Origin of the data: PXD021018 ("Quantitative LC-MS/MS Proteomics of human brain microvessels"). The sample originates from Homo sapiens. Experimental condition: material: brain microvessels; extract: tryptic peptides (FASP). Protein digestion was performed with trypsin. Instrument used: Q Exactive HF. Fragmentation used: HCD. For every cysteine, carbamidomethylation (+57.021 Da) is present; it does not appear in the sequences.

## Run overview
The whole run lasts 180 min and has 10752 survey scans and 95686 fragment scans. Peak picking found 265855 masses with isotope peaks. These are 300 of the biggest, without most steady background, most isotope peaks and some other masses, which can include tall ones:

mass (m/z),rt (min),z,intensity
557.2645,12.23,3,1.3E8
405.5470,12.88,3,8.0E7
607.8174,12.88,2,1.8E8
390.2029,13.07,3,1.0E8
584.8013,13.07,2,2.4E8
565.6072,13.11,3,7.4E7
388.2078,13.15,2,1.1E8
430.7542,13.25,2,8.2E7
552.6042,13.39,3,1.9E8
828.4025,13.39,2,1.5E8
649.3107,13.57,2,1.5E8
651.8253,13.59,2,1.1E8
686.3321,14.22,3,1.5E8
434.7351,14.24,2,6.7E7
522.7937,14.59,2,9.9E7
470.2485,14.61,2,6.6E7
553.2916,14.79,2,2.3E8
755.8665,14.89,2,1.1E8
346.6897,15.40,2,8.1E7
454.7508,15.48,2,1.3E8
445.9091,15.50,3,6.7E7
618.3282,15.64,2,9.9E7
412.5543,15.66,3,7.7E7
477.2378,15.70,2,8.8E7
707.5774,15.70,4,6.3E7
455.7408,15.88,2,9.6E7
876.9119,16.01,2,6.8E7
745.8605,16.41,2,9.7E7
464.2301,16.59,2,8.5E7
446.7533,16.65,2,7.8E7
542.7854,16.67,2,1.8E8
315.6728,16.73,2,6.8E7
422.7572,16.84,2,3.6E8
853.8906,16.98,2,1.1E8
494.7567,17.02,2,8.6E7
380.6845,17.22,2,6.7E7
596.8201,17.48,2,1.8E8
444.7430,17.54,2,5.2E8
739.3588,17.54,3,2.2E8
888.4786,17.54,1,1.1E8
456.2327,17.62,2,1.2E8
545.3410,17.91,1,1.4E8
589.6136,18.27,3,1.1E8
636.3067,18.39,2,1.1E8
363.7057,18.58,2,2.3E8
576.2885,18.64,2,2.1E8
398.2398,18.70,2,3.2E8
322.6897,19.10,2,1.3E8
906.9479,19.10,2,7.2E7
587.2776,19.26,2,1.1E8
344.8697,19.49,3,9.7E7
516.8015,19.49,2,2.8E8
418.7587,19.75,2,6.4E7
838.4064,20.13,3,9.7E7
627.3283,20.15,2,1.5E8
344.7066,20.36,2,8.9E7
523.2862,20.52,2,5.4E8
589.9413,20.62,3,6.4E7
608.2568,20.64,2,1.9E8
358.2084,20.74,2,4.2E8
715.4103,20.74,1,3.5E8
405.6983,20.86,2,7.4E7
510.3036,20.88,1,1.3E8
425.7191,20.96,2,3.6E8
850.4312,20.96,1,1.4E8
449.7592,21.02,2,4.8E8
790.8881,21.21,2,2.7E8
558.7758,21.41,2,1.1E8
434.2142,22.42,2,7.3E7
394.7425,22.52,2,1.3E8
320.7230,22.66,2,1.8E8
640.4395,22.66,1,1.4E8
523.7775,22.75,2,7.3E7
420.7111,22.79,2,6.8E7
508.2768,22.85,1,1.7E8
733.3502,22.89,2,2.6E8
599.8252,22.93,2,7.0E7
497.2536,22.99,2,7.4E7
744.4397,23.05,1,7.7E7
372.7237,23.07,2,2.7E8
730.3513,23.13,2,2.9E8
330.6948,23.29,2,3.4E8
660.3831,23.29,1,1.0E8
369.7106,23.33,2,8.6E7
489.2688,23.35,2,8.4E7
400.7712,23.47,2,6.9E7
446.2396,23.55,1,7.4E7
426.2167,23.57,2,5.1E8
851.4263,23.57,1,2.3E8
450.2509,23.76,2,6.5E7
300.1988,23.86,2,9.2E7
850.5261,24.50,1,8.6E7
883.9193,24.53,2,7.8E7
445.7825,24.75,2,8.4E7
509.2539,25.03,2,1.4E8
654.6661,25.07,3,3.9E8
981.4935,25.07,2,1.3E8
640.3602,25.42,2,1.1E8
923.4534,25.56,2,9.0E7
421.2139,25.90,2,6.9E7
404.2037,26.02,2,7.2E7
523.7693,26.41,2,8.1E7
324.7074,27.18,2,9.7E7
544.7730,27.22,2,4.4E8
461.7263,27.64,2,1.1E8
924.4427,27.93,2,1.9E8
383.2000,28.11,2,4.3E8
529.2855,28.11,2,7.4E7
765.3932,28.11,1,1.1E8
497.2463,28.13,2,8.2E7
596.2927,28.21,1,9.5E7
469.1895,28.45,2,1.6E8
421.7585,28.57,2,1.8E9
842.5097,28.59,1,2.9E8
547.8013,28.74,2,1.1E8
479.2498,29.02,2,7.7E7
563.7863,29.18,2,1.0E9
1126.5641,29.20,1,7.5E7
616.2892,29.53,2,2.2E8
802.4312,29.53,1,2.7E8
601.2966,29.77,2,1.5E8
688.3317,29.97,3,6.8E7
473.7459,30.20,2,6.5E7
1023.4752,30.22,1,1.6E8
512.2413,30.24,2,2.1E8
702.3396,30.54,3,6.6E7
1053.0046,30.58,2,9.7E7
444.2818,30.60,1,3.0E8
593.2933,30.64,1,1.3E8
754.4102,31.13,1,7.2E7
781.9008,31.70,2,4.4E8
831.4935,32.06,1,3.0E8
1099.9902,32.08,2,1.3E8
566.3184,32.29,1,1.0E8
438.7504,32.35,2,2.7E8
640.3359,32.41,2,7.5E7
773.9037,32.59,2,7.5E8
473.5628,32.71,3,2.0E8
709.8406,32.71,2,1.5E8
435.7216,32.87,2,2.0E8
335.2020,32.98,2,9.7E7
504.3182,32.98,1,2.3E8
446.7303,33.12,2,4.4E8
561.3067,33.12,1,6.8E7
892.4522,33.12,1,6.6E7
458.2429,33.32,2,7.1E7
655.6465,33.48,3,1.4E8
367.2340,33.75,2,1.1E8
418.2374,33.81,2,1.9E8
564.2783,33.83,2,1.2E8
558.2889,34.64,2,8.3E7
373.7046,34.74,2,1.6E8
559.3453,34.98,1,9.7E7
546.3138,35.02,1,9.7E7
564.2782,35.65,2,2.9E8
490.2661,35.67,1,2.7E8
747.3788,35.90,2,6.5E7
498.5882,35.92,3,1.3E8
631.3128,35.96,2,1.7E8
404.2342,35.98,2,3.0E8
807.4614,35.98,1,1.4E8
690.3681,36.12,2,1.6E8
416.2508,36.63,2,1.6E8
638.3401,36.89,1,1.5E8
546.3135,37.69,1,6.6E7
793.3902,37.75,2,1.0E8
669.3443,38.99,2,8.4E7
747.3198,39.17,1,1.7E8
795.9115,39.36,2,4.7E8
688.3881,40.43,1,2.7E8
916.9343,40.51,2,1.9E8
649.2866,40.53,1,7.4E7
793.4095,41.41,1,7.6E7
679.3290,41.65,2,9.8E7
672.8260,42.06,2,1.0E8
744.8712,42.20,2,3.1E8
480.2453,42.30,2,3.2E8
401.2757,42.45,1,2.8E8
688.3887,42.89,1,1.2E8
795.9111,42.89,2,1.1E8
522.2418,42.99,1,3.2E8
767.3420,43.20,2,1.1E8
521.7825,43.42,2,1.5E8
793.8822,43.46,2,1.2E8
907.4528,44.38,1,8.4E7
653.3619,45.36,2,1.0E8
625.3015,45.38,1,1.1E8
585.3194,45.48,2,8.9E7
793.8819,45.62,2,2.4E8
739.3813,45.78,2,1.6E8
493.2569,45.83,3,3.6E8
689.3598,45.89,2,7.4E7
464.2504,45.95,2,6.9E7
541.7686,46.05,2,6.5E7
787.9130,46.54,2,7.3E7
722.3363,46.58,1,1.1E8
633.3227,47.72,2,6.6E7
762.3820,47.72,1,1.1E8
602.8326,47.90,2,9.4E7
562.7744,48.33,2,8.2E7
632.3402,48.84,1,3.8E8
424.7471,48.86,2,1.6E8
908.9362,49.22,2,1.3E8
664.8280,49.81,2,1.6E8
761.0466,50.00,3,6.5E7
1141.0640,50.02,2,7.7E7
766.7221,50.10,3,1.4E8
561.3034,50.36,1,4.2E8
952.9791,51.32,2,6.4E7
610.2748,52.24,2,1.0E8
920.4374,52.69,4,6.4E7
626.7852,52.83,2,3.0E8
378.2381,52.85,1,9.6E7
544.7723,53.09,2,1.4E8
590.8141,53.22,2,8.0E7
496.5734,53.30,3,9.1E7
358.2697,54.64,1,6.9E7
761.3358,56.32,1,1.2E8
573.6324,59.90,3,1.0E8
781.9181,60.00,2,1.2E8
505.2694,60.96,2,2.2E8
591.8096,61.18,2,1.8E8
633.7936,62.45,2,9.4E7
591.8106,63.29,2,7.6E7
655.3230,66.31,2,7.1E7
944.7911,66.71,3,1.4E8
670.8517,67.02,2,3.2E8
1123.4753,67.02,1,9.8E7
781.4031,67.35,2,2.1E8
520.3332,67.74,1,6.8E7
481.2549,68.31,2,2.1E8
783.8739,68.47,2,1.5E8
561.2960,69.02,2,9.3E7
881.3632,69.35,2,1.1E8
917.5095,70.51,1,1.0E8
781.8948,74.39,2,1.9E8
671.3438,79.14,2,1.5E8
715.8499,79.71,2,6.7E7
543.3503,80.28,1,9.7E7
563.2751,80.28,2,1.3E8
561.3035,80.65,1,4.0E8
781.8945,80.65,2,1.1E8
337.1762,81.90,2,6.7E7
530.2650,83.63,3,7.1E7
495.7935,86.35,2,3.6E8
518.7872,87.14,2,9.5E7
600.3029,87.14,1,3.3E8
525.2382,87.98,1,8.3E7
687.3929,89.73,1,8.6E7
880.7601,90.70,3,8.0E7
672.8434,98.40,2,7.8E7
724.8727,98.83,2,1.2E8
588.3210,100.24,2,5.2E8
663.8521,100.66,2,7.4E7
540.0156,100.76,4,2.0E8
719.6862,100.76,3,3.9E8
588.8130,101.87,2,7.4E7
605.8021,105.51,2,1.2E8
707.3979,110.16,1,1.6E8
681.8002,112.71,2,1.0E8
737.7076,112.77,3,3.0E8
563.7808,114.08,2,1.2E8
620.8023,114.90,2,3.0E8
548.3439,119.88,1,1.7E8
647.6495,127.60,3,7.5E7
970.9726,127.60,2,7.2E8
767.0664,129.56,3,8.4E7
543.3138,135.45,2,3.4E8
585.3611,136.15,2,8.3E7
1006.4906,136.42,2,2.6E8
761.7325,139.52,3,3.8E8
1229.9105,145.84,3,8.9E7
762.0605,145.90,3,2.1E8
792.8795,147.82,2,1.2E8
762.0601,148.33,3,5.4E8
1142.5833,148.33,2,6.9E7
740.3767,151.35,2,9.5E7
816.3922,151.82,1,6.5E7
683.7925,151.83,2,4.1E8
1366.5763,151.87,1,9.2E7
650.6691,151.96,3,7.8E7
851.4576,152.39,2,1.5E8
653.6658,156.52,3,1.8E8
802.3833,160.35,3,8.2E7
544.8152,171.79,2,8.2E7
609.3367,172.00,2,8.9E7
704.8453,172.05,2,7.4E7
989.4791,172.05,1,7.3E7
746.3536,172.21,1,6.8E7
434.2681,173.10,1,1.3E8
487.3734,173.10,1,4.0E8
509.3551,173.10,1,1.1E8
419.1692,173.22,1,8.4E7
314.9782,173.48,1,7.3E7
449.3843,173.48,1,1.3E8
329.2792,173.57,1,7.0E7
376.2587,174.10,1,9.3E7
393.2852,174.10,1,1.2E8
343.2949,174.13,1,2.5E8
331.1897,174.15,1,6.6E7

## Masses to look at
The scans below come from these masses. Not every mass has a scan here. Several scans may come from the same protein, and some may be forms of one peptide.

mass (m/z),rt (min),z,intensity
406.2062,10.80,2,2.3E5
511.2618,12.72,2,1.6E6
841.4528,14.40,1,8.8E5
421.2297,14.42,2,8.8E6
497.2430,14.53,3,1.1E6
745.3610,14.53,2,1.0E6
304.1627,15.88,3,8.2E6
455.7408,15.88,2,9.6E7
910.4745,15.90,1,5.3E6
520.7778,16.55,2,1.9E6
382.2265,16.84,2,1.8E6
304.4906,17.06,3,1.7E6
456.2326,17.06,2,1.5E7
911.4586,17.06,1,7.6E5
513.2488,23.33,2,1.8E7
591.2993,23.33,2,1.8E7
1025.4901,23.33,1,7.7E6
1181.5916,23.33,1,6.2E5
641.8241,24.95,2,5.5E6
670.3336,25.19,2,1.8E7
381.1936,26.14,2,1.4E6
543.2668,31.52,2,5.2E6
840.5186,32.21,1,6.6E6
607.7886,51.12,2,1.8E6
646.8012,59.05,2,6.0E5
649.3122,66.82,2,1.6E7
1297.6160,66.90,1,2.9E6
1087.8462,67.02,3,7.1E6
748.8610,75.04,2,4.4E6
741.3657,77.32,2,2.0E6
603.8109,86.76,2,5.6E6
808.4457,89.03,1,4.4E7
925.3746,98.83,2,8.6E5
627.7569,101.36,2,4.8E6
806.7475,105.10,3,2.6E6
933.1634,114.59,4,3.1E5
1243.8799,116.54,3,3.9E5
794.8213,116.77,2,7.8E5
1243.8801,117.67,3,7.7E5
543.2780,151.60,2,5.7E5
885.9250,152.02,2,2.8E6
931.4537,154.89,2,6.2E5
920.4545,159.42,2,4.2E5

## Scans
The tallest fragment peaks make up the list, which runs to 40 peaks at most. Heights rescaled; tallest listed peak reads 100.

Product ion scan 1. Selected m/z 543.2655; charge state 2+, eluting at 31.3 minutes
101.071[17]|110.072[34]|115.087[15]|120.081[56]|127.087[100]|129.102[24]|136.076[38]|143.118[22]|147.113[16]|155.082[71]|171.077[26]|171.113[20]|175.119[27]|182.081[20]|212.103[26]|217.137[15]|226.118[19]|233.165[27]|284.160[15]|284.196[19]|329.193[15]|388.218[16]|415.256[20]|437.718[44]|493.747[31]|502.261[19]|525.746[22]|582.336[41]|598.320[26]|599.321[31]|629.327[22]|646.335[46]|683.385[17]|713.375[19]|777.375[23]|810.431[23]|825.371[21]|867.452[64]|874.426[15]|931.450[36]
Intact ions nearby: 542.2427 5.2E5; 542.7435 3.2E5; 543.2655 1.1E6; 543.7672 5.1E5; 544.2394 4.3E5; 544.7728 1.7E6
Annotated peaks:
175.12	y1
329.19	y3
646.34	y6
777.38	y7
874.43	y8
437.72	y8^2
931.45	y9
155.08	b2
212.10	b3
582.34	y6-CH4SO
713.38	y7-CH4SO
810.43	y8-CH4SO
867.45	y9-CH4SO
127.09	a2
Assignment: GPGPMGLM(ox)GPR (confident, 98%)
Protein: Collagen alpha-2(I) chain (COL1A2, P08123)

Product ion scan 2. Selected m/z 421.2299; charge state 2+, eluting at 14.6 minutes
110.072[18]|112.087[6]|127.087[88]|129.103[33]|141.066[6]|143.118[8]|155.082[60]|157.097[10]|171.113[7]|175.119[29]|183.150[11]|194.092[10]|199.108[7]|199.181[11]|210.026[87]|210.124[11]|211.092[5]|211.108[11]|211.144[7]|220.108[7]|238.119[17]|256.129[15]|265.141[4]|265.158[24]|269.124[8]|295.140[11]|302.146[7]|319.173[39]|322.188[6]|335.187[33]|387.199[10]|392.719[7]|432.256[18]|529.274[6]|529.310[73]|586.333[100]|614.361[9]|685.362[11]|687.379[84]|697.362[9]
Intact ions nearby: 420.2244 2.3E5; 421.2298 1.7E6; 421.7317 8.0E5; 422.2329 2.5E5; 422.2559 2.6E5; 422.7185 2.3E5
Annotated peaks:
175.12	y1
319.17	y3
432.26	y4
529.31	y5
265.16	y5^2
586.33	y6
687.38	y7
392.72	y8^2
155.08	b2
256.13	b3
302.15	y3-NH3
335.19	y7-H2O^2
238.12	b3-H2O
295.14	b4-H2O
127.09	a2
143.12	internal-IG-CO
171.11	internal-IG
183.15	internal-PI-CO
199.11	internal-PT
211.14	internal-PI
112.09	immonium R-NH3
Assignment: GPTGPIGSR (confident, 99%)
Protein: Collagen alpha-2(I) chain (COL1A2, P08123)

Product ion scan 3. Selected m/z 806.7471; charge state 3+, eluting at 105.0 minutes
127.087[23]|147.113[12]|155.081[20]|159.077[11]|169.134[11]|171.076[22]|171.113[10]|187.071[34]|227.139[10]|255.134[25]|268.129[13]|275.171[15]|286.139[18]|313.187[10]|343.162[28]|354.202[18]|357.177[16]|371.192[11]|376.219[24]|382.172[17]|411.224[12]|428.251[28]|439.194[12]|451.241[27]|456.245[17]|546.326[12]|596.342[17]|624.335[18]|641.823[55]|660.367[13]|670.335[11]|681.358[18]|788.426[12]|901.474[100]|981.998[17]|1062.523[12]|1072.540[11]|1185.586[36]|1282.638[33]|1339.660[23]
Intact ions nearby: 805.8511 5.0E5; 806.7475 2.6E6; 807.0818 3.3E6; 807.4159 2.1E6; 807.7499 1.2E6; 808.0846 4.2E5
Annotated peaks:
147.11	y1
275.17	y3
376.22	y4
546.33	y6
660.37	y7
788.43	y9
901.47	y10
451.24	y10^2
1072.54	y12
1185.59	y13
1282.64	y14
641.82	y14^2
1339.66	y15
670.34	y15^2
982.00	y22^2
187.07	b2
286.14	b3
343.16	b4
456.25	b5
268.13	b3-H2O
159.08	a2
428.25	a5
127.09	internal-GP-CO
155.08	internal-GP
171.08	internal-P(ox)G
171.11	internal-GL
227.14	internal-LP(ox)
371.19	internal-P(ox)GLS
382.17	internal-PP(ox)GN
Assignment: GEVGLP(ox)GLSGPVGPP(ox)GNP(ox)GANGLTGAK (leaning, 65%)
Protein: Collagen alpha-2(I) chain (COL1A2, P08123), if the peptide is right

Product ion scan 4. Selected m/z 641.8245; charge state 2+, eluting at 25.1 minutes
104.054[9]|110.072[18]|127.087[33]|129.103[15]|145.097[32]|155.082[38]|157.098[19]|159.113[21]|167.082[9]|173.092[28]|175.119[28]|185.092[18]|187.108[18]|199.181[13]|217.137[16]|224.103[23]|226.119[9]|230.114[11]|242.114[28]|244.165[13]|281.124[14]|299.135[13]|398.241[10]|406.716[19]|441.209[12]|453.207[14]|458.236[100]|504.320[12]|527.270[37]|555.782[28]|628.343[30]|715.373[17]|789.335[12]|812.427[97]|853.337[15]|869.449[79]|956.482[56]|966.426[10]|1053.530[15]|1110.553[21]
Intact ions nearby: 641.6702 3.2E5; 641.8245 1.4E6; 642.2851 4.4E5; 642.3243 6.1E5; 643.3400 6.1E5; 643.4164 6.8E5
Annotated peaks:
175.12	y1
458.24	y4
628.34	y6
715.37	y7
812.43	y8
406.72	y8^2
869.45	y9
956.48	y10
1053.53	y11
527.27	y11^2
1110.55	y12
555.78	y12^2
173.09	b2
230.11	b3
441.21	y4-NH3
155.08	b2-H2O
453.21	b6-H2O
145.10	a2
157.10	internal-PS-CO
167.08	internal-PS-H2O
185.09	internal-PS
224.10	internal-GPS-H2O
226.12	internal-AGP
242.11	internal-GPS
299.14	internal-GPSG
Assignment: TAGPSGPSGLPGER (confident, 99%)
Protein: Collagen alpha-2(I) chain (COL1A2, P08123)

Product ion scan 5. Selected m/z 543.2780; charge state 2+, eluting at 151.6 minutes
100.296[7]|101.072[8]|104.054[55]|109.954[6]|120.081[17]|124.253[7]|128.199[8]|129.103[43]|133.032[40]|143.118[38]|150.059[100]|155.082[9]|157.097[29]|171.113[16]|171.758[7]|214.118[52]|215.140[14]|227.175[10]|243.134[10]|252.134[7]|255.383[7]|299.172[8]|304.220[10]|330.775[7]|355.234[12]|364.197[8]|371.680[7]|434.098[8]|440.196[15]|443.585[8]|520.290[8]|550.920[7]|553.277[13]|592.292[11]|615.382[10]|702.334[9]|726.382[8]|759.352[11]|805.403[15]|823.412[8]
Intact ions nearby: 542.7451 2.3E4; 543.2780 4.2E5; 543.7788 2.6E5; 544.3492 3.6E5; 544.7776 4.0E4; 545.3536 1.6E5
Annotated peaks:
150.06	y1
702.33	y7
759.35	y8
157.10	b2
214.12	b3
823.41	b10
520.29	b7-H2O
805.40	b10-H2O
129.10	a2
143.12	internal-GL-CO
155.08	internal-GP
171.11	internal-GL
252.13	internal-PGP
440.20	internal-PGPMG
553.28	internal-PGPMGL
104.05	immonium M
Assignment: GVGLGPGPMGLM (confident, 99%)
Protein: Collagen alpha-2(I) chain (COL1A2, P08123)

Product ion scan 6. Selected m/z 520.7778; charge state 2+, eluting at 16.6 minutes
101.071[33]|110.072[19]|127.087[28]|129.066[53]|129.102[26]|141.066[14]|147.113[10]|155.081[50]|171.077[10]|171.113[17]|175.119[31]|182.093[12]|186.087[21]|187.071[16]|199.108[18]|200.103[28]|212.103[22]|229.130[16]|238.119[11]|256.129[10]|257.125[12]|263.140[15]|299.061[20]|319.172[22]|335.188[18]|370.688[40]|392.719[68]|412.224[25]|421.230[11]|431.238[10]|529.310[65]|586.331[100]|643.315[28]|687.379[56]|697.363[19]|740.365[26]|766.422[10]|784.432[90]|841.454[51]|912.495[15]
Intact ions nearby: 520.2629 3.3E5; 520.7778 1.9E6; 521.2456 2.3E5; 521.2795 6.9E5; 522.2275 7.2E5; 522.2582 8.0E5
Relative to scan 2, this peptide measures about 199.10 Da heavier. Recurring here: scan 2's y1, y3, y5, y6, y7 and y8^2.
Annotated peaks:
175.12	y1
319.17	y3
529.31	y5
586.33	y6
687.38	y7
784.43	y8
392.72	y8^2
841.45	y9
421.23	y9^2
912.50	y10
129.07	b2
200.10	b3
257.13	b4
335.19	y7-H2O^2
766.42	y8-H2O
412.22	y9-H2O^2
182.09	b3-H2O
101.07	a2
229.13	a4
127.09	internal-GP-CO
155.08	internal-GP
171.11	internal-IG
199.11	internal-PT
238.12	internal-GPT-H2O
256.13	internal-GPT
Assignment: GAAGPTGPIGSR (confident, 99%)
Protein: Collagen alpha-2(I) chain (COL1A2, P08123)

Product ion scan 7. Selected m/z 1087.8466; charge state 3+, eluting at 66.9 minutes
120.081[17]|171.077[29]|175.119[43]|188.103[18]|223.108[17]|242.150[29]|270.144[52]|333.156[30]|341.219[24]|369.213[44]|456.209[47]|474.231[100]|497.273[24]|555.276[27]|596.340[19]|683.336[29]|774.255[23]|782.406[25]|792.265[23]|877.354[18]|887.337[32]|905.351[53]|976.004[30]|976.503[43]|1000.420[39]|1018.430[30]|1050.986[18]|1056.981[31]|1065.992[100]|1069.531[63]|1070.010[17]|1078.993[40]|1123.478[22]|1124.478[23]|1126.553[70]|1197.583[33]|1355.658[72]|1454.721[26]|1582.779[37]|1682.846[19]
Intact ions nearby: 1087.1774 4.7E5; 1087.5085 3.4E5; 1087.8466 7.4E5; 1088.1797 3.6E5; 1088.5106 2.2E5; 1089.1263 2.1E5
Annotated peaks:
175.12	y1
474.23	y4
1069.53	y11
1126.55	y12
1197.58	y13
1355.66	y15
1454.72	y16
1582.78	y18
976.00	y22^2
171.08	b2
270.14	internal-P(ox)GV
369.21	internal-P(ox)GVV
497.27	internal-P(ox)GVVGA
976.50	y22^2 isotope
Assignment: GP(ox)SGP(ox)P(ox)GP(ox)DGNKGEP(ox)GVVGAVGTAGPSGPSGLP(ox)GER (doubtful, 35%)
Protein: Collagen alpha-2(I) chain (COL1A2, P08123), if the peptide is right

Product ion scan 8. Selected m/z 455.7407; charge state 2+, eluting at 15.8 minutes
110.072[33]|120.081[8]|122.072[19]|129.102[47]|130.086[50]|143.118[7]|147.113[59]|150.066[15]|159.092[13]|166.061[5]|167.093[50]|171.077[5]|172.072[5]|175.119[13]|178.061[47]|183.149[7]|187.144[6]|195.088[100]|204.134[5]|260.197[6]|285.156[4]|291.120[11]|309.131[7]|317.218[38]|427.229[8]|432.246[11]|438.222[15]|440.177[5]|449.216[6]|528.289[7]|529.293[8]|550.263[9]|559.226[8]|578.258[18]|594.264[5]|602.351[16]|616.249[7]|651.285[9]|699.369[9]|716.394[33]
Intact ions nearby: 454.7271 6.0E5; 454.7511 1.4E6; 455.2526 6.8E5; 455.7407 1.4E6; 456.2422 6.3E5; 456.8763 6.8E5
Annotated peaks:
147.11	y1
260.20	y2
317.22	y3
432.25	y4
602.35	y6
716.39	y7
427.23	y8^2
195.09	b2
309.13	b3
594.26	b6
651.29	b7
129.10	y1-H2O
130.09	y1-NH3
699.37	y7-NH3
291.12	b3-H2O
167.09	a2
172.07	internal-NG
285.16	internal-NGL
110.07	immonium H
Assignment: GHNGLDGLK (confident, 99%)
Protein: Collagen alpha-2(I) chain (COL1A2, P08123)

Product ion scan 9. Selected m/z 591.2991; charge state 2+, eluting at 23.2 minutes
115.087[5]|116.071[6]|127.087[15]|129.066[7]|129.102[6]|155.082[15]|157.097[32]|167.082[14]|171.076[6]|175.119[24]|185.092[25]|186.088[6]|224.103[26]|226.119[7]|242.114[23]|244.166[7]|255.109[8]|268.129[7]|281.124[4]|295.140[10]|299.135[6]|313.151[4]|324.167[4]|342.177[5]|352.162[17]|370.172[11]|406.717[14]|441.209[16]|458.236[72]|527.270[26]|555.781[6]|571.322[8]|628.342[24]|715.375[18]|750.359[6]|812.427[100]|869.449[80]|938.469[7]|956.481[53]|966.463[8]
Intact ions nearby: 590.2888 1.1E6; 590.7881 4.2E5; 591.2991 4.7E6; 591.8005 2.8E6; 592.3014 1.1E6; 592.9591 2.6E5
Compared with scan 4, the neutral mass is about 101.05 Da lighter. The peaks in common include scan 4's y6, y7, y8, y8^2, y9, y10, y11^2 and y12^2. Moved by the same mass: scan 4's b3 to 129.07 (b2 here).
Annotated peaks:
175.12	y1
458.24	y4
571.32	y5
628.34	y6
715.38	y7
812.43	y8
406.72	y8^2
869.45	y9
956.48	y10
527.27	y11^2
555.78	y12^2
129.07	b2
226.12	b3
313.15	b4
370.17	b5
441.21	y4-NH3
938.47	y10-H2O
295.14	b4-H2O
352.16	b5-H2O
342.18	a5
127.09	internal-GP-CO
155.08	internal-GP
157.10	internal-PS-CO
167.08	internal-PS-H2O
185.09	internal-PS
224.10	internal-GPS-H2O
242.11	internal-GPS
299.14	internal-GPSG
Assignment: AGPSGPSGLPGER (confident, 99%)
Protein: Collagen alpha-2(I) chain (COL1A2, P08123)

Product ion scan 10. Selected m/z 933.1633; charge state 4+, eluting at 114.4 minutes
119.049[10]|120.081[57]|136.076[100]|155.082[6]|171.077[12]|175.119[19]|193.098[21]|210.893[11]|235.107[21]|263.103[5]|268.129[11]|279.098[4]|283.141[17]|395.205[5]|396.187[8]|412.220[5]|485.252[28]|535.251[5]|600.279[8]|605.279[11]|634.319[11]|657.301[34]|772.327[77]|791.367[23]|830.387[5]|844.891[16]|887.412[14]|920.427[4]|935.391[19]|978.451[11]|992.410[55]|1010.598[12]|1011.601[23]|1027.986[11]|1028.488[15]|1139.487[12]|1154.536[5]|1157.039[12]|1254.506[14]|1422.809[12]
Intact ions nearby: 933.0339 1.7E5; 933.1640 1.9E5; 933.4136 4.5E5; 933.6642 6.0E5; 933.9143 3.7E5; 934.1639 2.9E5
Annotated peaks:
175.12	y1
485.25	y3
600.28	y4
657.30	y5
772.33	y6
935.39	y7
992.41	y8
1139.49	y9
1254.51	y10
155.08	b2
283.14	b3
605.28	b6
830.39	b9
887.41	b10
1154.54	b13
844.89	b19^2
978.45	b22^2
1027.99	b23^2
1157.04	b27^2
171.08	internal-P(ox)G
235.11	internal-DF-CO
263.10	internal-DF
268.13	internal-GPP(ox)
279.10	internal-YD
535.25	internal-P(ox)P(ox)GPPG
120.08	immonium F
136.08	immonium Y
1028.49	b23^2 isotope
Assignment: GPQGHQGPAGPP(ox)GP(ox)P(ox)GPPGPP(ox)GVSGGGYDFGYDGDFYR (doubtful, 30%); else GPQGHQGPAGP(ox)PGPP(ox)GPP(ox)GPP(ox)GVSGGGYDFGYDGDFYR (doubtful, 30%)
The fragments leave the site open.
Protein: Collagen alpha-2(I) chain (COL1A2, P08123), if the peptide is right

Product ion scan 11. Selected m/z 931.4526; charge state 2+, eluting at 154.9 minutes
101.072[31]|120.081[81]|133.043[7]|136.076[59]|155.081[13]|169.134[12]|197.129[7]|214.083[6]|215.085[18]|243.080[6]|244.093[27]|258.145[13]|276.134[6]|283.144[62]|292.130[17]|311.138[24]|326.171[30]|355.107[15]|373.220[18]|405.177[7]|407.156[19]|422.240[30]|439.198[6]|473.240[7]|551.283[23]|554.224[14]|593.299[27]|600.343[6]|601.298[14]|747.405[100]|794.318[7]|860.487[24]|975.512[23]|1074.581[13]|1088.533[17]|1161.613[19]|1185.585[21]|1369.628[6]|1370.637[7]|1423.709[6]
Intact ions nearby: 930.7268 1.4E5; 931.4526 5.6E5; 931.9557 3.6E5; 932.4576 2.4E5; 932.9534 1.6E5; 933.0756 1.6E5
Annotated peaks:
422.24	y3
551.28	y4
747.41	y6
860.49	y7
975.51	y8
1074.58	y9
1161.61	y10
1423.71	y12
311.14	b2
439.20	b3
554.22	b4
258.15	y2-NH3
283.14	a2
169.13	internal-PV-CO
197.13	internal-PV
244.09	internal-QD
276.13	internal-FQ
292.13	internal-YQ
326.17	internal-DIP
405.18	internal-EFQ
407.16	internal-YQD
473.24	internal-PVEF
601.30	internal-PVEFQ
101.07	immonium Q
120.08	immonium F
136.08	immonium Y
Assignment: FYQDFSVDIPVEFQK (confident, 99%)
Protein: Secretory carrier-associated membrane protein 1 (SCAMP1, O15126)

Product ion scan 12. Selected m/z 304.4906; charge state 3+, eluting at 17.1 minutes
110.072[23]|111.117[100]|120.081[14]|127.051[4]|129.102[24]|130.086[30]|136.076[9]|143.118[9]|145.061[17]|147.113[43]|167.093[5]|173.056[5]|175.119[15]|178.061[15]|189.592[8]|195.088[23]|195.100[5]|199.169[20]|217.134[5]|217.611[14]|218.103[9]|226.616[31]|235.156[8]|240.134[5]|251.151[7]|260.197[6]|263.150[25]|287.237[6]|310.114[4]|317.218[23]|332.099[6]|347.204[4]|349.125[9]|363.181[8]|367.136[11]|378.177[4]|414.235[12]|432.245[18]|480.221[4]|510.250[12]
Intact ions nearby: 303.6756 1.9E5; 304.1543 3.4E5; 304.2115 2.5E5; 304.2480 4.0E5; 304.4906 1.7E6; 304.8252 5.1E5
Compared with scan 8, this peptide measures about 0.98 Da heavier. Recurring here: scan 8's b2, y1, y2, y3 and y4. Moved by the same mass: that scan's b3 to 310.11.
Annotated peaks:
147.11	y1
260.20	y2
317.22	y3
432.25	y4
195.09	b2
310.11	b3
367.14	b4
480.22	b5
129.10	y1-H2O
130.09	y1-NH3
414.24	y4-H2O
349.13	b4-H2O
167.09	a2
110.07	immonium H
Assignment: GHN(deam)GLDGLK (confident, 99%)
Protein: Collagen alpha-2(I) chain (COL1A2, P08123)

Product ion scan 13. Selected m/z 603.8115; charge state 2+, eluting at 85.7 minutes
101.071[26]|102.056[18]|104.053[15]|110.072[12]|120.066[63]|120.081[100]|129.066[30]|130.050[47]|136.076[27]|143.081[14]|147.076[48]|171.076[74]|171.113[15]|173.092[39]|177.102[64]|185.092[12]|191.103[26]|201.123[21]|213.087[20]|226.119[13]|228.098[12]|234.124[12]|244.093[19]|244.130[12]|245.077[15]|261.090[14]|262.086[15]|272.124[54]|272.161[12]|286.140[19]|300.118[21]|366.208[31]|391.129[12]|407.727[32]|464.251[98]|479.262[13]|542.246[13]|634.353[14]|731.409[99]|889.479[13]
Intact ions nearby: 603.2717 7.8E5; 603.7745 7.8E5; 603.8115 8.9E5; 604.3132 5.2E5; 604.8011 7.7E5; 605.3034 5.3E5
Annotated peaks:
464.25	y4
634.35	y6
731.41	y7
366.21	y7^2
889.48	y9
407.73	y8-H2O^2
177.10	a2
272.12	internal-P(ox)GT
120.08	immonium F
Assignment: GFP(ox)GTPGLP(ox)GFK (tentative, 40%)
Protein: Collagen alpha-2(I) chain (COL1A2, P08123), if the peptide is right

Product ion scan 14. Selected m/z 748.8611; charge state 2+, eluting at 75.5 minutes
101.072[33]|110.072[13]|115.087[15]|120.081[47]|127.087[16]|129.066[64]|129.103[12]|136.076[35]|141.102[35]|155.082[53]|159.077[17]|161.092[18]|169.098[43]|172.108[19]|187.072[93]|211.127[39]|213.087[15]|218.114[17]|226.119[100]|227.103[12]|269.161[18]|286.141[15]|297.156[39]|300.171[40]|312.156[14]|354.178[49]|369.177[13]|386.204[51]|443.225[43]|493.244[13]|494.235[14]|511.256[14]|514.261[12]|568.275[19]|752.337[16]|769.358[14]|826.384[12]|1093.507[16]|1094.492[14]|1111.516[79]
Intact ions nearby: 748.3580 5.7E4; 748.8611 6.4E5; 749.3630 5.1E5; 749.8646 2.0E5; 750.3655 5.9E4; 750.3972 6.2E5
Annotated peaks:
161.09	y2
218.11	y3
386.20	y5
443.23	y6
514.26	y7
187.07	b2
286.14	b3
511.26	b6
568.28	b7
1111.52	b13
493.24	b6-H2O
1093.51	b13-H2O
1094.49	b13-NH3
159.08	a2
226.12	internal-GPA
297.16	internal-AGPA
494.24	internal-PAGPNG
120.08	immonium F
Assignment: GEVGPAGPNGFAGPAGAA (confident, 99%)
Protein: Collagen alpha-2(I) chain (COL1A2, P08123)

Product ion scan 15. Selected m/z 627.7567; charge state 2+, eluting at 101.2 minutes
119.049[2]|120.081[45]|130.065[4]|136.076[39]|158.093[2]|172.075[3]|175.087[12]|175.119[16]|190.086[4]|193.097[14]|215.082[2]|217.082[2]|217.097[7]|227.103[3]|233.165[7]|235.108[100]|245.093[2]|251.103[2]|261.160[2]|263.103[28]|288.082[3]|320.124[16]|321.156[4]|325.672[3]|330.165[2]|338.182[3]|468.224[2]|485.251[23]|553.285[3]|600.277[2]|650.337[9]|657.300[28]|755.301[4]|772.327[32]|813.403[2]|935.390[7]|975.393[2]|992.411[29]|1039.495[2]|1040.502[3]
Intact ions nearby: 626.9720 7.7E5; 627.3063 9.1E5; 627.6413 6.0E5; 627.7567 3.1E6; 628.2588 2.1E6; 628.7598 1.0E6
Annotated peaks:
175.12	y1
338.18	y2
485.25	y3
600.28	y4
657.30	y5
772.33	y6
935.39	y7
992.41	y8
263.10	b2
320.12	b3
158.09	y1-NH3
321.16	y2-NH3
468.22	y3-NH3
755.30	y6-NH3
975.39	y8-NH3
245.09	b2-H2O
235.11	a2
288.08	internal-DGD
120.08	immonium F
136.08	immonium Y
Assignment: DFGYDGDFYR (confident, 99%)
Protein: Collagen alpha-2(I) chain (COL1A2, P08123)

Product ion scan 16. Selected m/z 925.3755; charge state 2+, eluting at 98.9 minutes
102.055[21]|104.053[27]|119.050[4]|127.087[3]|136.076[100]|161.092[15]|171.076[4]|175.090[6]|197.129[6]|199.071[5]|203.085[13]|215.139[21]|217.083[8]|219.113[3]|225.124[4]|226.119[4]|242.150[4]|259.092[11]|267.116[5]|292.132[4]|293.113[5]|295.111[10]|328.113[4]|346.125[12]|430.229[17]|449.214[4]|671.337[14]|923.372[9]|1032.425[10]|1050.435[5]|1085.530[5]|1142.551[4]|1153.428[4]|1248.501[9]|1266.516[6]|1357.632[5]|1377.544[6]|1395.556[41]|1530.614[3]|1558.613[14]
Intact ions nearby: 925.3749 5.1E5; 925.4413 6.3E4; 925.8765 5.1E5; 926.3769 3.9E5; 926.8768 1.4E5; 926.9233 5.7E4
Annotated peaks:
161.09	y2
292.13	y3
1050.44	b8
1266.52	b10
1395.56	b11
1558.61	b12
225.12	b2-H2O
1032.43	b8-H2O
1248.50	b10-H2O
102.06	a1
215.14	a2
1530.61	a12
175.09	internal-MA-CO
199.07	internal-ES-H2O
203.09	internal-MA
217.08	internal-ES
259.09	internal-EE
267.12	internal-YM-CO
293.11	internal-EY
295.11	internal-YM
328.11	internal-EES-H2O
346.13	internal-EES
449.21	internal-YRE
104.05	immonium M
136.08	immonium Y
Assignment: ELDDYREESEEYMAA (fairly confident, 90%)
Protein: Occludin (OCLN, Q16625)

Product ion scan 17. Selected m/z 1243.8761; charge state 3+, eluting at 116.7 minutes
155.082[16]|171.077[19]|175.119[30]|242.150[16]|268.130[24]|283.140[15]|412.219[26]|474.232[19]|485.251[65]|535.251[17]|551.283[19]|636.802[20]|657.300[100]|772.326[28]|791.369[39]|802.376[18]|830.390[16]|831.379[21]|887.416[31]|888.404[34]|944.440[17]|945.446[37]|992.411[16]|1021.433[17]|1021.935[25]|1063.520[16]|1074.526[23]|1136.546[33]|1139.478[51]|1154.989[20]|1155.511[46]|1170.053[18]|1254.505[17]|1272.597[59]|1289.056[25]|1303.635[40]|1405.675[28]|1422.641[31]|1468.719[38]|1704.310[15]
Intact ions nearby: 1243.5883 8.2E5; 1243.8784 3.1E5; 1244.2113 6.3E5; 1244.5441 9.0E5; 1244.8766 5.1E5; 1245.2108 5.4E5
Annotated peaks:
175.12	y1
485.25	y3
657.30	y5
772.33	y6
992.41	y8
1139.48	y9
1254.51	y10
1021.43	y19^2
155.08	b2
283.14	b3
830.39	b9
887.42	b10
268.13	internal-GPP(ox)
535.25	internal-PGPP(ox)GP(ox)
1021.94	y19^2 isotope
Assignment: GPQGHQGPAGPPGPP(ox)GP(ox)P(ox)GPP(ox)GVSGGGYDFGYDGDFYR (doubtful, 10%); else GPQGHQGPAGPP(ox)GPP(ox)GP(ox)PGPP(ox)GVSGGGYDFGYDGDFYR (doubtful, 10%); else GPQGHQGPAGP(ox)PGPP(ox)GPP(ox)GPP(ox)GVSGGGYDFGYDGDFYR (doubtful, 10%)
The fragments leave the site open.
Protein: Collagen alpha-2(I) chain (COL1A2, P08123), if the peptide is right

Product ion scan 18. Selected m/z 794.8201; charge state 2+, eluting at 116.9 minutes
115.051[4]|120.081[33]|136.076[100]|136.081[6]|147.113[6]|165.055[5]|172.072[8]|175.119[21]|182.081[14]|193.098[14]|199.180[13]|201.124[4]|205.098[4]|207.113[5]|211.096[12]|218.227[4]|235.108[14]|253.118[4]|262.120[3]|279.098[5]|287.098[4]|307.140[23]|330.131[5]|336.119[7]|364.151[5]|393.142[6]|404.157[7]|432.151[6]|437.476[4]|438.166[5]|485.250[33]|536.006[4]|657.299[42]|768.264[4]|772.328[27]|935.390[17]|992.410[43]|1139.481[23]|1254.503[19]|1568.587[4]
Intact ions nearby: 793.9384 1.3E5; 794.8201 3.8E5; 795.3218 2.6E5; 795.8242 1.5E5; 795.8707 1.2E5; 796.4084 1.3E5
Compared with scan 15, the neutral mass is about 334.13 Da heavier. Recurring here: that scan's y1, y3, y5, y6, y7 and y8.
Annotated peaks:
175.12	y1
485.25	y3
657.30	y5
772.33	y6
935.39	y7
992.41	y8
1139.48	y9
1254.50	y10
115.05	b2
172.07	b3
432.15	b5-H2O
205.10	internal-FG
279.10	internal-YD
336.12	internal-GYD
393.14	internal-GGYD
120.08	immonium F
136.08	immonium Y
Assignment: GGGYDFGYDGDFYR (confident, 99%)
Protein: Collagen alpha-2(I) chain (COL1A2, P08123)

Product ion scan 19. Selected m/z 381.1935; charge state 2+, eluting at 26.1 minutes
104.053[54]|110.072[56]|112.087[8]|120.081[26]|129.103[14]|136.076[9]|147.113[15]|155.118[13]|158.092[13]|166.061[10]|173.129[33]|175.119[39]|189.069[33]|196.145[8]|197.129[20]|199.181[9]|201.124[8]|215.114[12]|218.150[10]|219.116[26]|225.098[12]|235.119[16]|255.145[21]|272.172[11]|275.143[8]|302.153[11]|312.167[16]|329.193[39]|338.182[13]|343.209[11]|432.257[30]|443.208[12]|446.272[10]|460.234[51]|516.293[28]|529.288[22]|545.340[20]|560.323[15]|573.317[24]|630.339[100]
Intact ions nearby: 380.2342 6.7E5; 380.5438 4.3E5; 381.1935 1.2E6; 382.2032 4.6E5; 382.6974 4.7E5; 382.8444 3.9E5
Annotated peaks:
175.12	y1
272.17	y2
329.19	y3
460.23	y4
573.32	y5
630.34	y6
189.07	b2
302.15	b3
158.09	y1-NH3
255.15	y2-NH3
312.17	y3-NH3
443.21	y4-NH3
104.05	immonium M
112.09	immonium R-NH3
Assignment: MGLMGPR (confident, 99%)
Protein: Collagen alpha-2(I) chain (COL1A2, P08123)

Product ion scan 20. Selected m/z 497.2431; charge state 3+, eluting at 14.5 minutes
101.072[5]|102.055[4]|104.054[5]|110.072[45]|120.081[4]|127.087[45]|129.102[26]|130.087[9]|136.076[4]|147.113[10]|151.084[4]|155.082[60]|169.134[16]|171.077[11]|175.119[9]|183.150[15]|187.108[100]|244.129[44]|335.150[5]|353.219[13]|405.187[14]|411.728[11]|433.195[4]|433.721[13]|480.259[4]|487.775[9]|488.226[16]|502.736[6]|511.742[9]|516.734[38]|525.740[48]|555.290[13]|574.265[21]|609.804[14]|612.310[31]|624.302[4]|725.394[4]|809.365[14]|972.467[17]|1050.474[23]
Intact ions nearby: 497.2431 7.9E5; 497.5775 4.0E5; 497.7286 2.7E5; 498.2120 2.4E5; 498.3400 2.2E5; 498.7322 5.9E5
Annotated peaks:
187.11	y2
244.13	y3
809.37	b8
405.19	b8^2
1050.47	b11
525.74	b11^2
574.27	b12^2
488.23	b10-H2O^2
516.73	b11-H2O^2
127.09	internal-GP-CO
155.08	internal-GP
102.06	immonium E
110.07	immonium H
Assignment: HGNRGETGPSGPVGPA (fairly confident, 90%)
Protein: Collagen alpha-2(I) chain (COL1A2, P08123)

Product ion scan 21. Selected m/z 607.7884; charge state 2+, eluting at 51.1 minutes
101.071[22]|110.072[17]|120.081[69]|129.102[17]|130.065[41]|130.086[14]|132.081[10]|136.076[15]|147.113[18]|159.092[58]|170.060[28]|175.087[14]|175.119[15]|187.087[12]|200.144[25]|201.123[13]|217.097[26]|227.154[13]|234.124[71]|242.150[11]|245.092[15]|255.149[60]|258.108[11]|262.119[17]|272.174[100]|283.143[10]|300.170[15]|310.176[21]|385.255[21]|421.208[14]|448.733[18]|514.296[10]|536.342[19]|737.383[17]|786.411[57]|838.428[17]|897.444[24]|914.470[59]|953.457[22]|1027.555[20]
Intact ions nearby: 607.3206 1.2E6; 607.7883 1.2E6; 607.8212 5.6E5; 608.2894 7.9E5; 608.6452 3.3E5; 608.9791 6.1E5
Annotated peaks:
147.11	y1
310.18	y2
737.38	y6
838.43	y7
953.46	y8
262.12	b2
129.10	y1-H2O
130.09	y1-NH3
421.21	y3-H2O
245.09	b2-NH3
234.12	a2
101.07	immonium Q
120.08	immonium F
136.08	immonium Y
Assignment: NFDTGLQEYK (confident, 99%)
Protein: Occludin (OCLN, Q16625)
Likely co-fragmented peptide: WLQGSQELPR (2+, m/z 607.32): y1 175.12, b2 300.17, y3 385.26, y4 514.30, y7 786.41, y8 914.47, y9 1027.56

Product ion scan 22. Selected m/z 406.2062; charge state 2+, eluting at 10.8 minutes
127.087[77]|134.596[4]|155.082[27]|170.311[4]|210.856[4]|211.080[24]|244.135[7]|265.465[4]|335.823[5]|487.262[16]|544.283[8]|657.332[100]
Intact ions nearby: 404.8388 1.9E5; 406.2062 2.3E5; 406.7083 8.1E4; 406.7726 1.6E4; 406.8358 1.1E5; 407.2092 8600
Annotated peaks:
487.26	y5
244.14	y5^2
544.28	y6
657.33	y7
155.08	b2
127.09	a2
Assignment: GPP(ox)GPAGSR (tentative, 40%)
Protein: Collagen alpha-2(I) chain (COL1A2, P08123) (or a close relative), if the peptide is right

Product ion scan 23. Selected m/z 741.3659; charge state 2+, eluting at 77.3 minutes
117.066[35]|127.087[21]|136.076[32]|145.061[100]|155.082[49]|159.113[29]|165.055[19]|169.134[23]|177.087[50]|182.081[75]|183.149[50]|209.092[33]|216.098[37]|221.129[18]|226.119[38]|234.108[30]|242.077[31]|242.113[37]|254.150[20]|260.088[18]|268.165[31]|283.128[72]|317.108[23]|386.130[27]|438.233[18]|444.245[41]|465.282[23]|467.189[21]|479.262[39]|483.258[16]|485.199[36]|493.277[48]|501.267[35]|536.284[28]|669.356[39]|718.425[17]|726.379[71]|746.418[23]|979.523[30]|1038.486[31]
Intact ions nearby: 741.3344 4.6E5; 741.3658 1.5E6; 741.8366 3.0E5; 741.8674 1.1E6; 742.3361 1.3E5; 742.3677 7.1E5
Annotated peaks:
177.09	y2
234.11	y3
444.25	y5
501.27	y6
669.36	y8
726.38	y9
979.52	y12
145.06	b2
260.09	b3
317.11	b4
1038.49	b13
216.10	y3-H2O
483.26	y6-H2O
242.08	b3-H2O
386.13	b5-H2O
485.20	b6-H2O
117.07	a2
127.09	internal-GP-CO
155.08	internal-GP
226.12	internal-GPA
254.15	internal-VGP
268.17	internal-GPI
479.26	internal-PVGPAG
493.28	internal-PAGPIG
Assignment: GSDGSVGPVGPAGPIGSA (confident, 99%)
Protein: Collagen alpha-2(I) chain (COL1A2, P08123)

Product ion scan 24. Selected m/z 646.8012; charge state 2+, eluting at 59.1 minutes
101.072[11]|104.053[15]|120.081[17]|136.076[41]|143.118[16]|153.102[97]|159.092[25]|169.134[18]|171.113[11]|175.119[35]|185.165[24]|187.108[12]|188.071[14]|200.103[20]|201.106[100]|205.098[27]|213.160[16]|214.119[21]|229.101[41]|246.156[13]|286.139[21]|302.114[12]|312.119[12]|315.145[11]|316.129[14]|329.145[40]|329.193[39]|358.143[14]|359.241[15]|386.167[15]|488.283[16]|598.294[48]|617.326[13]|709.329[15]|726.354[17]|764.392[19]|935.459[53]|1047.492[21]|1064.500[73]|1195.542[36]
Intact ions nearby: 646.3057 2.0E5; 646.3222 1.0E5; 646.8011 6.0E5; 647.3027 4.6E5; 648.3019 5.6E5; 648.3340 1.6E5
Annotated peaks:
175.12	y1
246.16	y2
359.24	y3
488.28	y4
617.33	y5
764.39	y6
935.46	y8
1064.50	y9
1195.54	y10
229.10	b2
358.14	b3
201.11	a2
104.05	immonium M
120.08	immonium F
Assignment: PMEGNFEEIAR (confident, 99%)
Protein: DNA damage-binding protein 1 (DDB1, Q16531)

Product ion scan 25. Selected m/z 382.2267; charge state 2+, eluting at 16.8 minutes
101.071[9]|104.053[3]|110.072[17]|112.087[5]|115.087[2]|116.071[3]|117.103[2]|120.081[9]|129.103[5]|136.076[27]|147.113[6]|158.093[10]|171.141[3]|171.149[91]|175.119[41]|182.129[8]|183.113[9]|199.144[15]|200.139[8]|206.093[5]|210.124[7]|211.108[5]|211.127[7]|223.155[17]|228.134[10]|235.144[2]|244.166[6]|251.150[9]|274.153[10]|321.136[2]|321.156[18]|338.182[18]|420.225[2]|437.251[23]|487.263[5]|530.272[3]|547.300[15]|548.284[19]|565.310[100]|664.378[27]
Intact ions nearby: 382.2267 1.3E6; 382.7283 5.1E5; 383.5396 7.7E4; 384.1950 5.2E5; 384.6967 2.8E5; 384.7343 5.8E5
Annotated peaks:
175.12	y1
565.31	y5
664.38	y6
199.14	b2
158.09	y1-NH3
547.30	y5-H2O
548.28	y5-NH3
274.15	y5-H2O^2
171.15	a2
112.09	immonium R-NH3
120.08	immonium F
Assignment: VVFVGSR (leaning, 80%)
Protein: DNA damage-binding protein 1 (DDB1, Q16531), if the peptide is right

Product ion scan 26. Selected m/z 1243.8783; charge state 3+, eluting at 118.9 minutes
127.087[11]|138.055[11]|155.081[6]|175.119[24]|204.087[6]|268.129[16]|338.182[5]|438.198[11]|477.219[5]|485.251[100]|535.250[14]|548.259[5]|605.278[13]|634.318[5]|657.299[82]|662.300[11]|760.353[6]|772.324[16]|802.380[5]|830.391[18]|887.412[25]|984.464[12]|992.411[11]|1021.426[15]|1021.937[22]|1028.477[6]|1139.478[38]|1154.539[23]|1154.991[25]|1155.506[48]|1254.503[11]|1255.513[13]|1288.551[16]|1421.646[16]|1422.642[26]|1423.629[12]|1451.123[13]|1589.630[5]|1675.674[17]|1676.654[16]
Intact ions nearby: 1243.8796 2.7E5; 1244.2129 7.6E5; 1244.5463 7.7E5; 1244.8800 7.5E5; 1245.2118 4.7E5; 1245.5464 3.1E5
Compared with scan 18, this peptide measures about 2140.99 Da heavier. Shared peaks include that scan's y1, y3, y5, y6, y8, y9 and y10.
Annotated peaks:
175.12	y1
338.18	y2
485.25	y3
657.30	y5
772.32	y6
992.41	y8
1139.48	y9
1254.50	y10
1675.67	y15
1021.43	y19^2
1154.99	y22^2
1288.55	y25^2
155.08	b2
477.22	b5
605.28	b6
662.30	b7
830.39	b9
887.41	b10
984.46	b11
1154.54	b13
1421.65	b16
127.09	a2
268.13	internal-GPP(ox)
438.20	internal-P(ox)GPP(ox)G
535.25	internal-PP(ox)GPP(ox)G
548.26	internal-PQGHQ
1255.51	y10 isotope
1422.64	b16 isotope
Assignment: GPQGHQGPAGPP(ox)GPP(ox)GPP(ox)GPP(ox)GVSGGGYDFGYDGDFYR (leaning, 70%)
Protein: Collagen alpha-2(I) chain (COL1A2, P08123), if the peptide is right

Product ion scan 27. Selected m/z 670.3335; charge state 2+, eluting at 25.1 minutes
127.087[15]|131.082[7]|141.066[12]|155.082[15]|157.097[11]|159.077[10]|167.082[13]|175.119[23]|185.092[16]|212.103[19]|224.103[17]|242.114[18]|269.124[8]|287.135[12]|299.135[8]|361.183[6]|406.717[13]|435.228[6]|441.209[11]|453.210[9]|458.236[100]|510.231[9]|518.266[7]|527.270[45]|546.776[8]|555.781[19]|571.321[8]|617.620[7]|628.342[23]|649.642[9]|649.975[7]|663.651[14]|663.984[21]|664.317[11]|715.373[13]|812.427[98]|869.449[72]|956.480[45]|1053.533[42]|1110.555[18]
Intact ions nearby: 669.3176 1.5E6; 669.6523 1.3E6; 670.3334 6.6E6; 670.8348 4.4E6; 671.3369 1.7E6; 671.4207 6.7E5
Relative to scan 4, the neutral mass is about 57.02 Da heavier. The peaks in common include that scan's y8, y8^2, y9, y10, y11, y11^2, y12 and y12^2. Shifted by that mass: scan 4's b3 to 287.14 (b4 here).
Annotated peaks:
175.12	y1
361.18	y3
458.24	y4
571.32	y5
628.34	y6
715.37	y7
812.43	y8
406.72	y8^2
869.45	y9
435.23	y9^2
956.48	y10
1053.53	y11
527.27	y11^2
1110.56	y12
555.78	y12^2
159.08	b2
287.14	b4
441.21	y4-NH3
518.27	y11-H2O^2
546.78	y12-H2O^2
141.07	b2-H2O
212.10	b3-H2O
269.12	b4-H2O
453.21	b6-H2O
510.23	b7-H2O
131.08	a2
127.09	internal-GP-CO
155.08	internal-GP
157.10	internal-PS-CO
167.08	internal-PS-H2O
185.09	internal-PS
224.10	internal-GPS-H2O
242.11	internal-GPS
299.14	internal-GPSG
Assignment: GTAGPSGPSGLPGER (confident, 99%)
Protein: Collagen alpha-2(I) chain (COL1A2, P08123)

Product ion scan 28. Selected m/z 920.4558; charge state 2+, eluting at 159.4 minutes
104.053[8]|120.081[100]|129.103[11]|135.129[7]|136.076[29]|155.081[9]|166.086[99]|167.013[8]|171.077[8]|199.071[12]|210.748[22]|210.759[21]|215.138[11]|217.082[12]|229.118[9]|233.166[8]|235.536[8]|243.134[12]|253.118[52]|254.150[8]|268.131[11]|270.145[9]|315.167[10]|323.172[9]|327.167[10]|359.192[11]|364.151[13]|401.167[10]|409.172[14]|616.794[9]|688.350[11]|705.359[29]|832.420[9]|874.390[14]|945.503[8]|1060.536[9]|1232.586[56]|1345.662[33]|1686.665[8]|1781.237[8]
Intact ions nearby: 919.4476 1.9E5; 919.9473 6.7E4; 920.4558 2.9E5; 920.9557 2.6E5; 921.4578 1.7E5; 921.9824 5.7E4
Annotated peaks:
166.09	y1
253.12	y2
359.19	b3
832.42	b8
945.50	b9
1060.54	b10
1232.59	b12
616.79	b12^2
1345.66	b13
364.15	y3-H2O
199.07	internal-ES-H2O
215.14	internal-IE-CO
217.08	internal-ES
229.12	internal-ID
243.13	internal-IE
270.15	internal-PAT
327.17	internal-PATG
401.17	internal-IDGD
120.08	immonium F
Assignment: KTEPATGFIDGDLIESF (confident, 99%)
Protein: DNA damage-binding protein 1 (DDB1, Q16531)

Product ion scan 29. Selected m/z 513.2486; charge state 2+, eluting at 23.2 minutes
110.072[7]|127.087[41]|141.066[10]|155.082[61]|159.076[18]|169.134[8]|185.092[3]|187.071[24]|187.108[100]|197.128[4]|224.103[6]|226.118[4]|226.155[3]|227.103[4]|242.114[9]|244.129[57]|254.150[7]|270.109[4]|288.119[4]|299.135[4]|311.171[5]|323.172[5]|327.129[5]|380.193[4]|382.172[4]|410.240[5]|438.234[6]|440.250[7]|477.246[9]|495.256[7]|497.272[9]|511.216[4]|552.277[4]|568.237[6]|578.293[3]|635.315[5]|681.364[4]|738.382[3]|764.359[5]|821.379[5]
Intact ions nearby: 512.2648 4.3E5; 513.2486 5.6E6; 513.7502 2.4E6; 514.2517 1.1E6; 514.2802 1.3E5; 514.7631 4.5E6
Annotated peaks:
187.11	y2
244.13	y3
440.25	y5
497.27	y6
738.38	y9
187.07	b2
288.12	b3
226.12	y3-H2O
270.11	b3-H2O
327.13	b4-H2O
511.22	b6-H2O
568.24	b7-H2O
764.36	b9-H2O
821.38	b10-H2O
159.08	a2
127.09	internal-GP-CO
155.08	internal-GP
169.13	internal-PV-CO
185.09	internal-PS
197.13	internal-PV
224.10	internal-GPS-H2O
242.11	internal-GPS
254.15	internal-GPV
299.14	internal-GPSG
311.17	internal-GPVG
438.23	internal-PSGPV
495.26	internal-PSGPVG
Assignment: GETGPSGPVGPA (confident, 99%)
Protein: Collagen alpha-2(I) chain (COL1A2, P08123)

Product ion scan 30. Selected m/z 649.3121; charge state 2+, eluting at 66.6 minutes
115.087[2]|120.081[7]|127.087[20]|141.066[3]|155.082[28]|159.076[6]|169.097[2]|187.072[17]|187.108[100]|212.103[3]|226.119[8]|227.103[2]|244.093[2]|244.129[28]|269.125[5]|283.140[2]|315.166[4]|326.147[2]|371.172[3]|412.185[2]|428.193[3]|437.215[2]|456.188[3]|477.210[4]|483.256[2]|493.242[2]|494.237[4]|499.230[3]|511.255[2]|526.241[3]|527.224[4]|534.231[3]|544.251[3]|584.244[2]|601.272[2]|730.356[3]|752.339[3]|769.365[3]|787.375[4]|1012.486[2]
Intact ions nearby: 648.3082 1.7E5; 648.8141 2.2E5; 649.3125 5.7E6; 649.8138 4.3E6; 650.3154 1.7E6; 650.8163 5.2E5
Compared with scan 14, the neutral mass is about 199.10 Da lighter. The peaks in common include scan 14's b2 and b6. Moved by the same mass: scan 14's y5 to 187.11 (y2 here), y6 to 244.13 (y3 here), y7 to 315.17 (y4 here).
Annotated peaks:
187.11	y2
244.13	y3
315.17	y4
730.36	y8
787.38	y9
1012.49	y12
187.07	b2
511.26	b6
169.10	y2-H2O
226.12	y3-H2O
493.24	b6-H2O
159.08	a2
483.26	a6
127.09	internal-GP-CO
155.08	internal-GP
212.10	internal-PN
269.13	internal-GPN
283.14	internal-GPAG
326.15	internal-GPNG
437.22	internal-PAGPN
494.24	internal-PAGPNG
544.25	internal-PNGFAG
120.08	immonium F
Assignment: GEVGPAGPNGFAGPA (confident, 99%)
Protein: Collagen alpha-2(I) chain (COL1A2, P08123)

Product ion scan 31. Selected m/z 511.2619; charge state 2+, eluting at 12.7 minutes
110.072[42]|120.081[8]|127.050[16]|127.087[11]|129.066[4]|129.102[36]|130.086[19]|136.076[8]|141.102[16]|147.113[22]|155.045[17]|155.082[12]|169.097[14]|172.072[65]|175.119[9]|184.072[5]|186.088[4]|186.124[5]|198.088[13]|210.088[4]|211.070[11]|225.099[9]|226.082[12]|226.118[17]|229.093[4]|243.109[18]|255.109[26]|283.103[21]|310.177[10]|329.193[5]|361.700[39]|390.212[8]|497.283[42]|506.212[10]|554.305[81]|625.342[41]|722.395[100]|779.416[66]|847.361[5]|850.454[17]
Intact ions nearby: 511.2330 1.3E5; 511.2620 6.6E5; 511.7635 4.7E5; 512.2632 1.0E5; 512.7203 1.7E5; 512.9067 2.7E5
Annotated peaks:
175.12	y1
329.19	y3
497.28	y5
554.31	y6
625.34	y7
722.40	y8
361.70	y8^2
779.42	y9
390.21	y9^2
850.45	y10
172.07	b2
243.11	b3
155.05	b2-NH3
225.10	b3-H2O
226.08	b3-NH3
283.10	b4-NH3
127.09	internal-GP-CO
129.07	internal-AG
141.10	internal-PA-CO
155.08	internal-GP
169.10	internal-PA
186.09	internal-NA
226.12	internal-AGP
Assignment: GNAGPAGPAGPR (confident, 99%)
Protein: Collagen alpha-2(I) chain (COL1A2, P08123)

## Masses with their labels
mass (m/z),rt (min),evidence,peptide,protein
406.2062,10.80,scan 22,GPP(ox)GPAGSR (only a guess),"COL1A2 (or a close relative), if the peptide is right"
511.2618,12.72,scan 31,GNAGPAGPAGPR,COL1A2
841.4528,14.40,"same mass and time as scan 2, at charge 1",GPTGPIGSR,COL1A2
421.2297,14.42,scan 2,GPTGPIGSR,COL1A2
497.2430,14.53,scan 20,HGNRGETGPSGPVGPA,COL1A2
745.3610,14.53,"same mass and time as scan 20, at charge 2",HGNRGETGPSGPVGPA,COL1A2
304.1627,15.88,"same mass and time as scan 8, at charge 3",GHNGLDGLK,COL1A2
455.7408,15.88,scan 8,GHNGLDGLK,COL1A2
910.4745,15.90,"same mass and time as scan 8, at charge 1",GHNGLDGLK,COL1A2
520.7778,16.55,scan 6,GAAGPTGPIGSR,COL1A2
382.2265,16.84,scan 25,VVFVGSR (uncertain),"DDB1, if the peptide is right"
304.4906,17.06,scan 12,GHN(deam)GLDGLK,COL1A2
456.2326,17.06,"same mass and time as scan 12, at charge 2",GHN(deam)GLDGLK,COL1A2
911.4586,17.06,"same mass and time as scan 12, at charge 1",GHN(deam)GLDGLK,COL1A2
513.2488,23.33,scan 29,GETGPSGPVGPA,COL1A2
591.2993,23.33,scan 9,AGPSGPSGLPGER,COL1A2
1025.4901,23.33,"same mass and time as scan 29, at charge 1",GETGPSGPVGPA,COL1A2
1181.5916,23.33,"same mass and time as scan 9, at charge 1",AGPSGPSGLPGER,COL1A2
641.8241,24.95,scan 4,TAGPSGPSGLPGER,COL1A2
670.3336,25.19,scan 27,GTAGPSGPSGLPGER,COL1A2
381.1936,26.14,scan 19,MGLMGPR,COL1A2
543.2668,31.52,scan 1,GPGPMGLM(ox)GPR,COL1A2
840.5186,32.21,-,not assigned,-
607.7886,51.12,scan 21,NFDTGLQEYK,OCLN
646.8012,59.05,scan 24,PMEGNFEEIAR,DDB1
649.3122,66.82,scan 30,GEVGPAGPNGFAGPA,COL1A2
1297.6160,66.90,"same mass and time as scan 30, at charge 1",GEVGPAGPNGFAGPA,COL1A2
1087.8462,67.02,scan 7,GP(ox)SGP(ox)P(ox)GP(ox)DGNKGEP(ox)GVVGAVGTAGPSGPSGLP(ox)GER (only a guess),"COL1A2, if the peptide is right"
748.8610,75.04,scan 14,GEVGPAGPNGFAGPAGAA,COL1A2
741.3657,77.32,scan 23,GSDGSVGPVGPAGPIGSA,COL1A2
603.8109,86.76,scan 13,GFP(ox)GTPGLP(ox)GFK (only a guess),"COL1A2, if the peptide is right"
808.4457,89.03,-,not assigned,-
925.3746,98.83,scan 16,ELDDYREESEEYMAA,OCLN
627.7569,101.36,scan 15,DFGYDGDFYR,COL1A2
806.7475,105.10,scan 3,GEVGLP(ox)GLSGPVGPP(ox)GNP(ox)GANGLTGAK (uncertain),"COL1A2, if the peptide is right"
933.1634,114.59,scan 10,GPQGHQGPAGPP(ox)GP(ox)P(ox)GPPGPP(ox)GVSGGGYDFGYDGDFYR (only a guess),"COL1A2, if the peptide is right"
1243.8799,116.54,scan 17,GPQGHQGPAGPPGPP(ox)GP(ox)P(ox)GPP(ox)GVSGGGYDFGYDGDFYR (only a guess),"COL1A2, if the peptide is right"
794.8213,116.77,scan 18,GGGYDFGYDGDFYR,COL1A2
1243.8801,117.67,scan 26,GPQGHQGPAGPP(ox)GPP(ox)GPP(ox)GPP(ox)GVSGGGYDFGYDGDFYR (uncertain),"COL1A2, if the peptide is right"
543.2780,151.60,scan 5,GVGLGPGPMGLM,COL1A2
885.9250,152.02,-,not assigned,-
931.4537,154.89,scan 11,FYQDFSVDIPVEFQK,SCAMP1
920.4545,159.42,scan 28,KTEPATGFIDGDLIESF,DDB1

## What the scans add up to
- Scans 1, 2, 4, 5, 6, 8, 9, 12, 14, 15, 18, 19, 20, 23, 27, 29, 30 and 31: 17 peptides of Collagen alpha-2(I) chain (COL1A2, P08123). These scans cover residues 85-99, 181-189, 235-252, 271-282, 598-609, 631-645, 715-732, 975-990 and 1105-1118 of its 1366 residues. Scans 3, 7, 10, 13, 17, 22 and 26 may belong here too.
- Scans 16 and 21: 2 peptides of Occludin (OCLN, Q16625). These scans cover residues 435-444 and 463-477 of its 522 residues.
- Scans 24 and 28: 2 peptides of DNA damage-binding protein 1 (DDB1, Q16531). These scans cover residues 937-947 and 1081-1097 of its 1140 residues. Scan 25 may belong here too.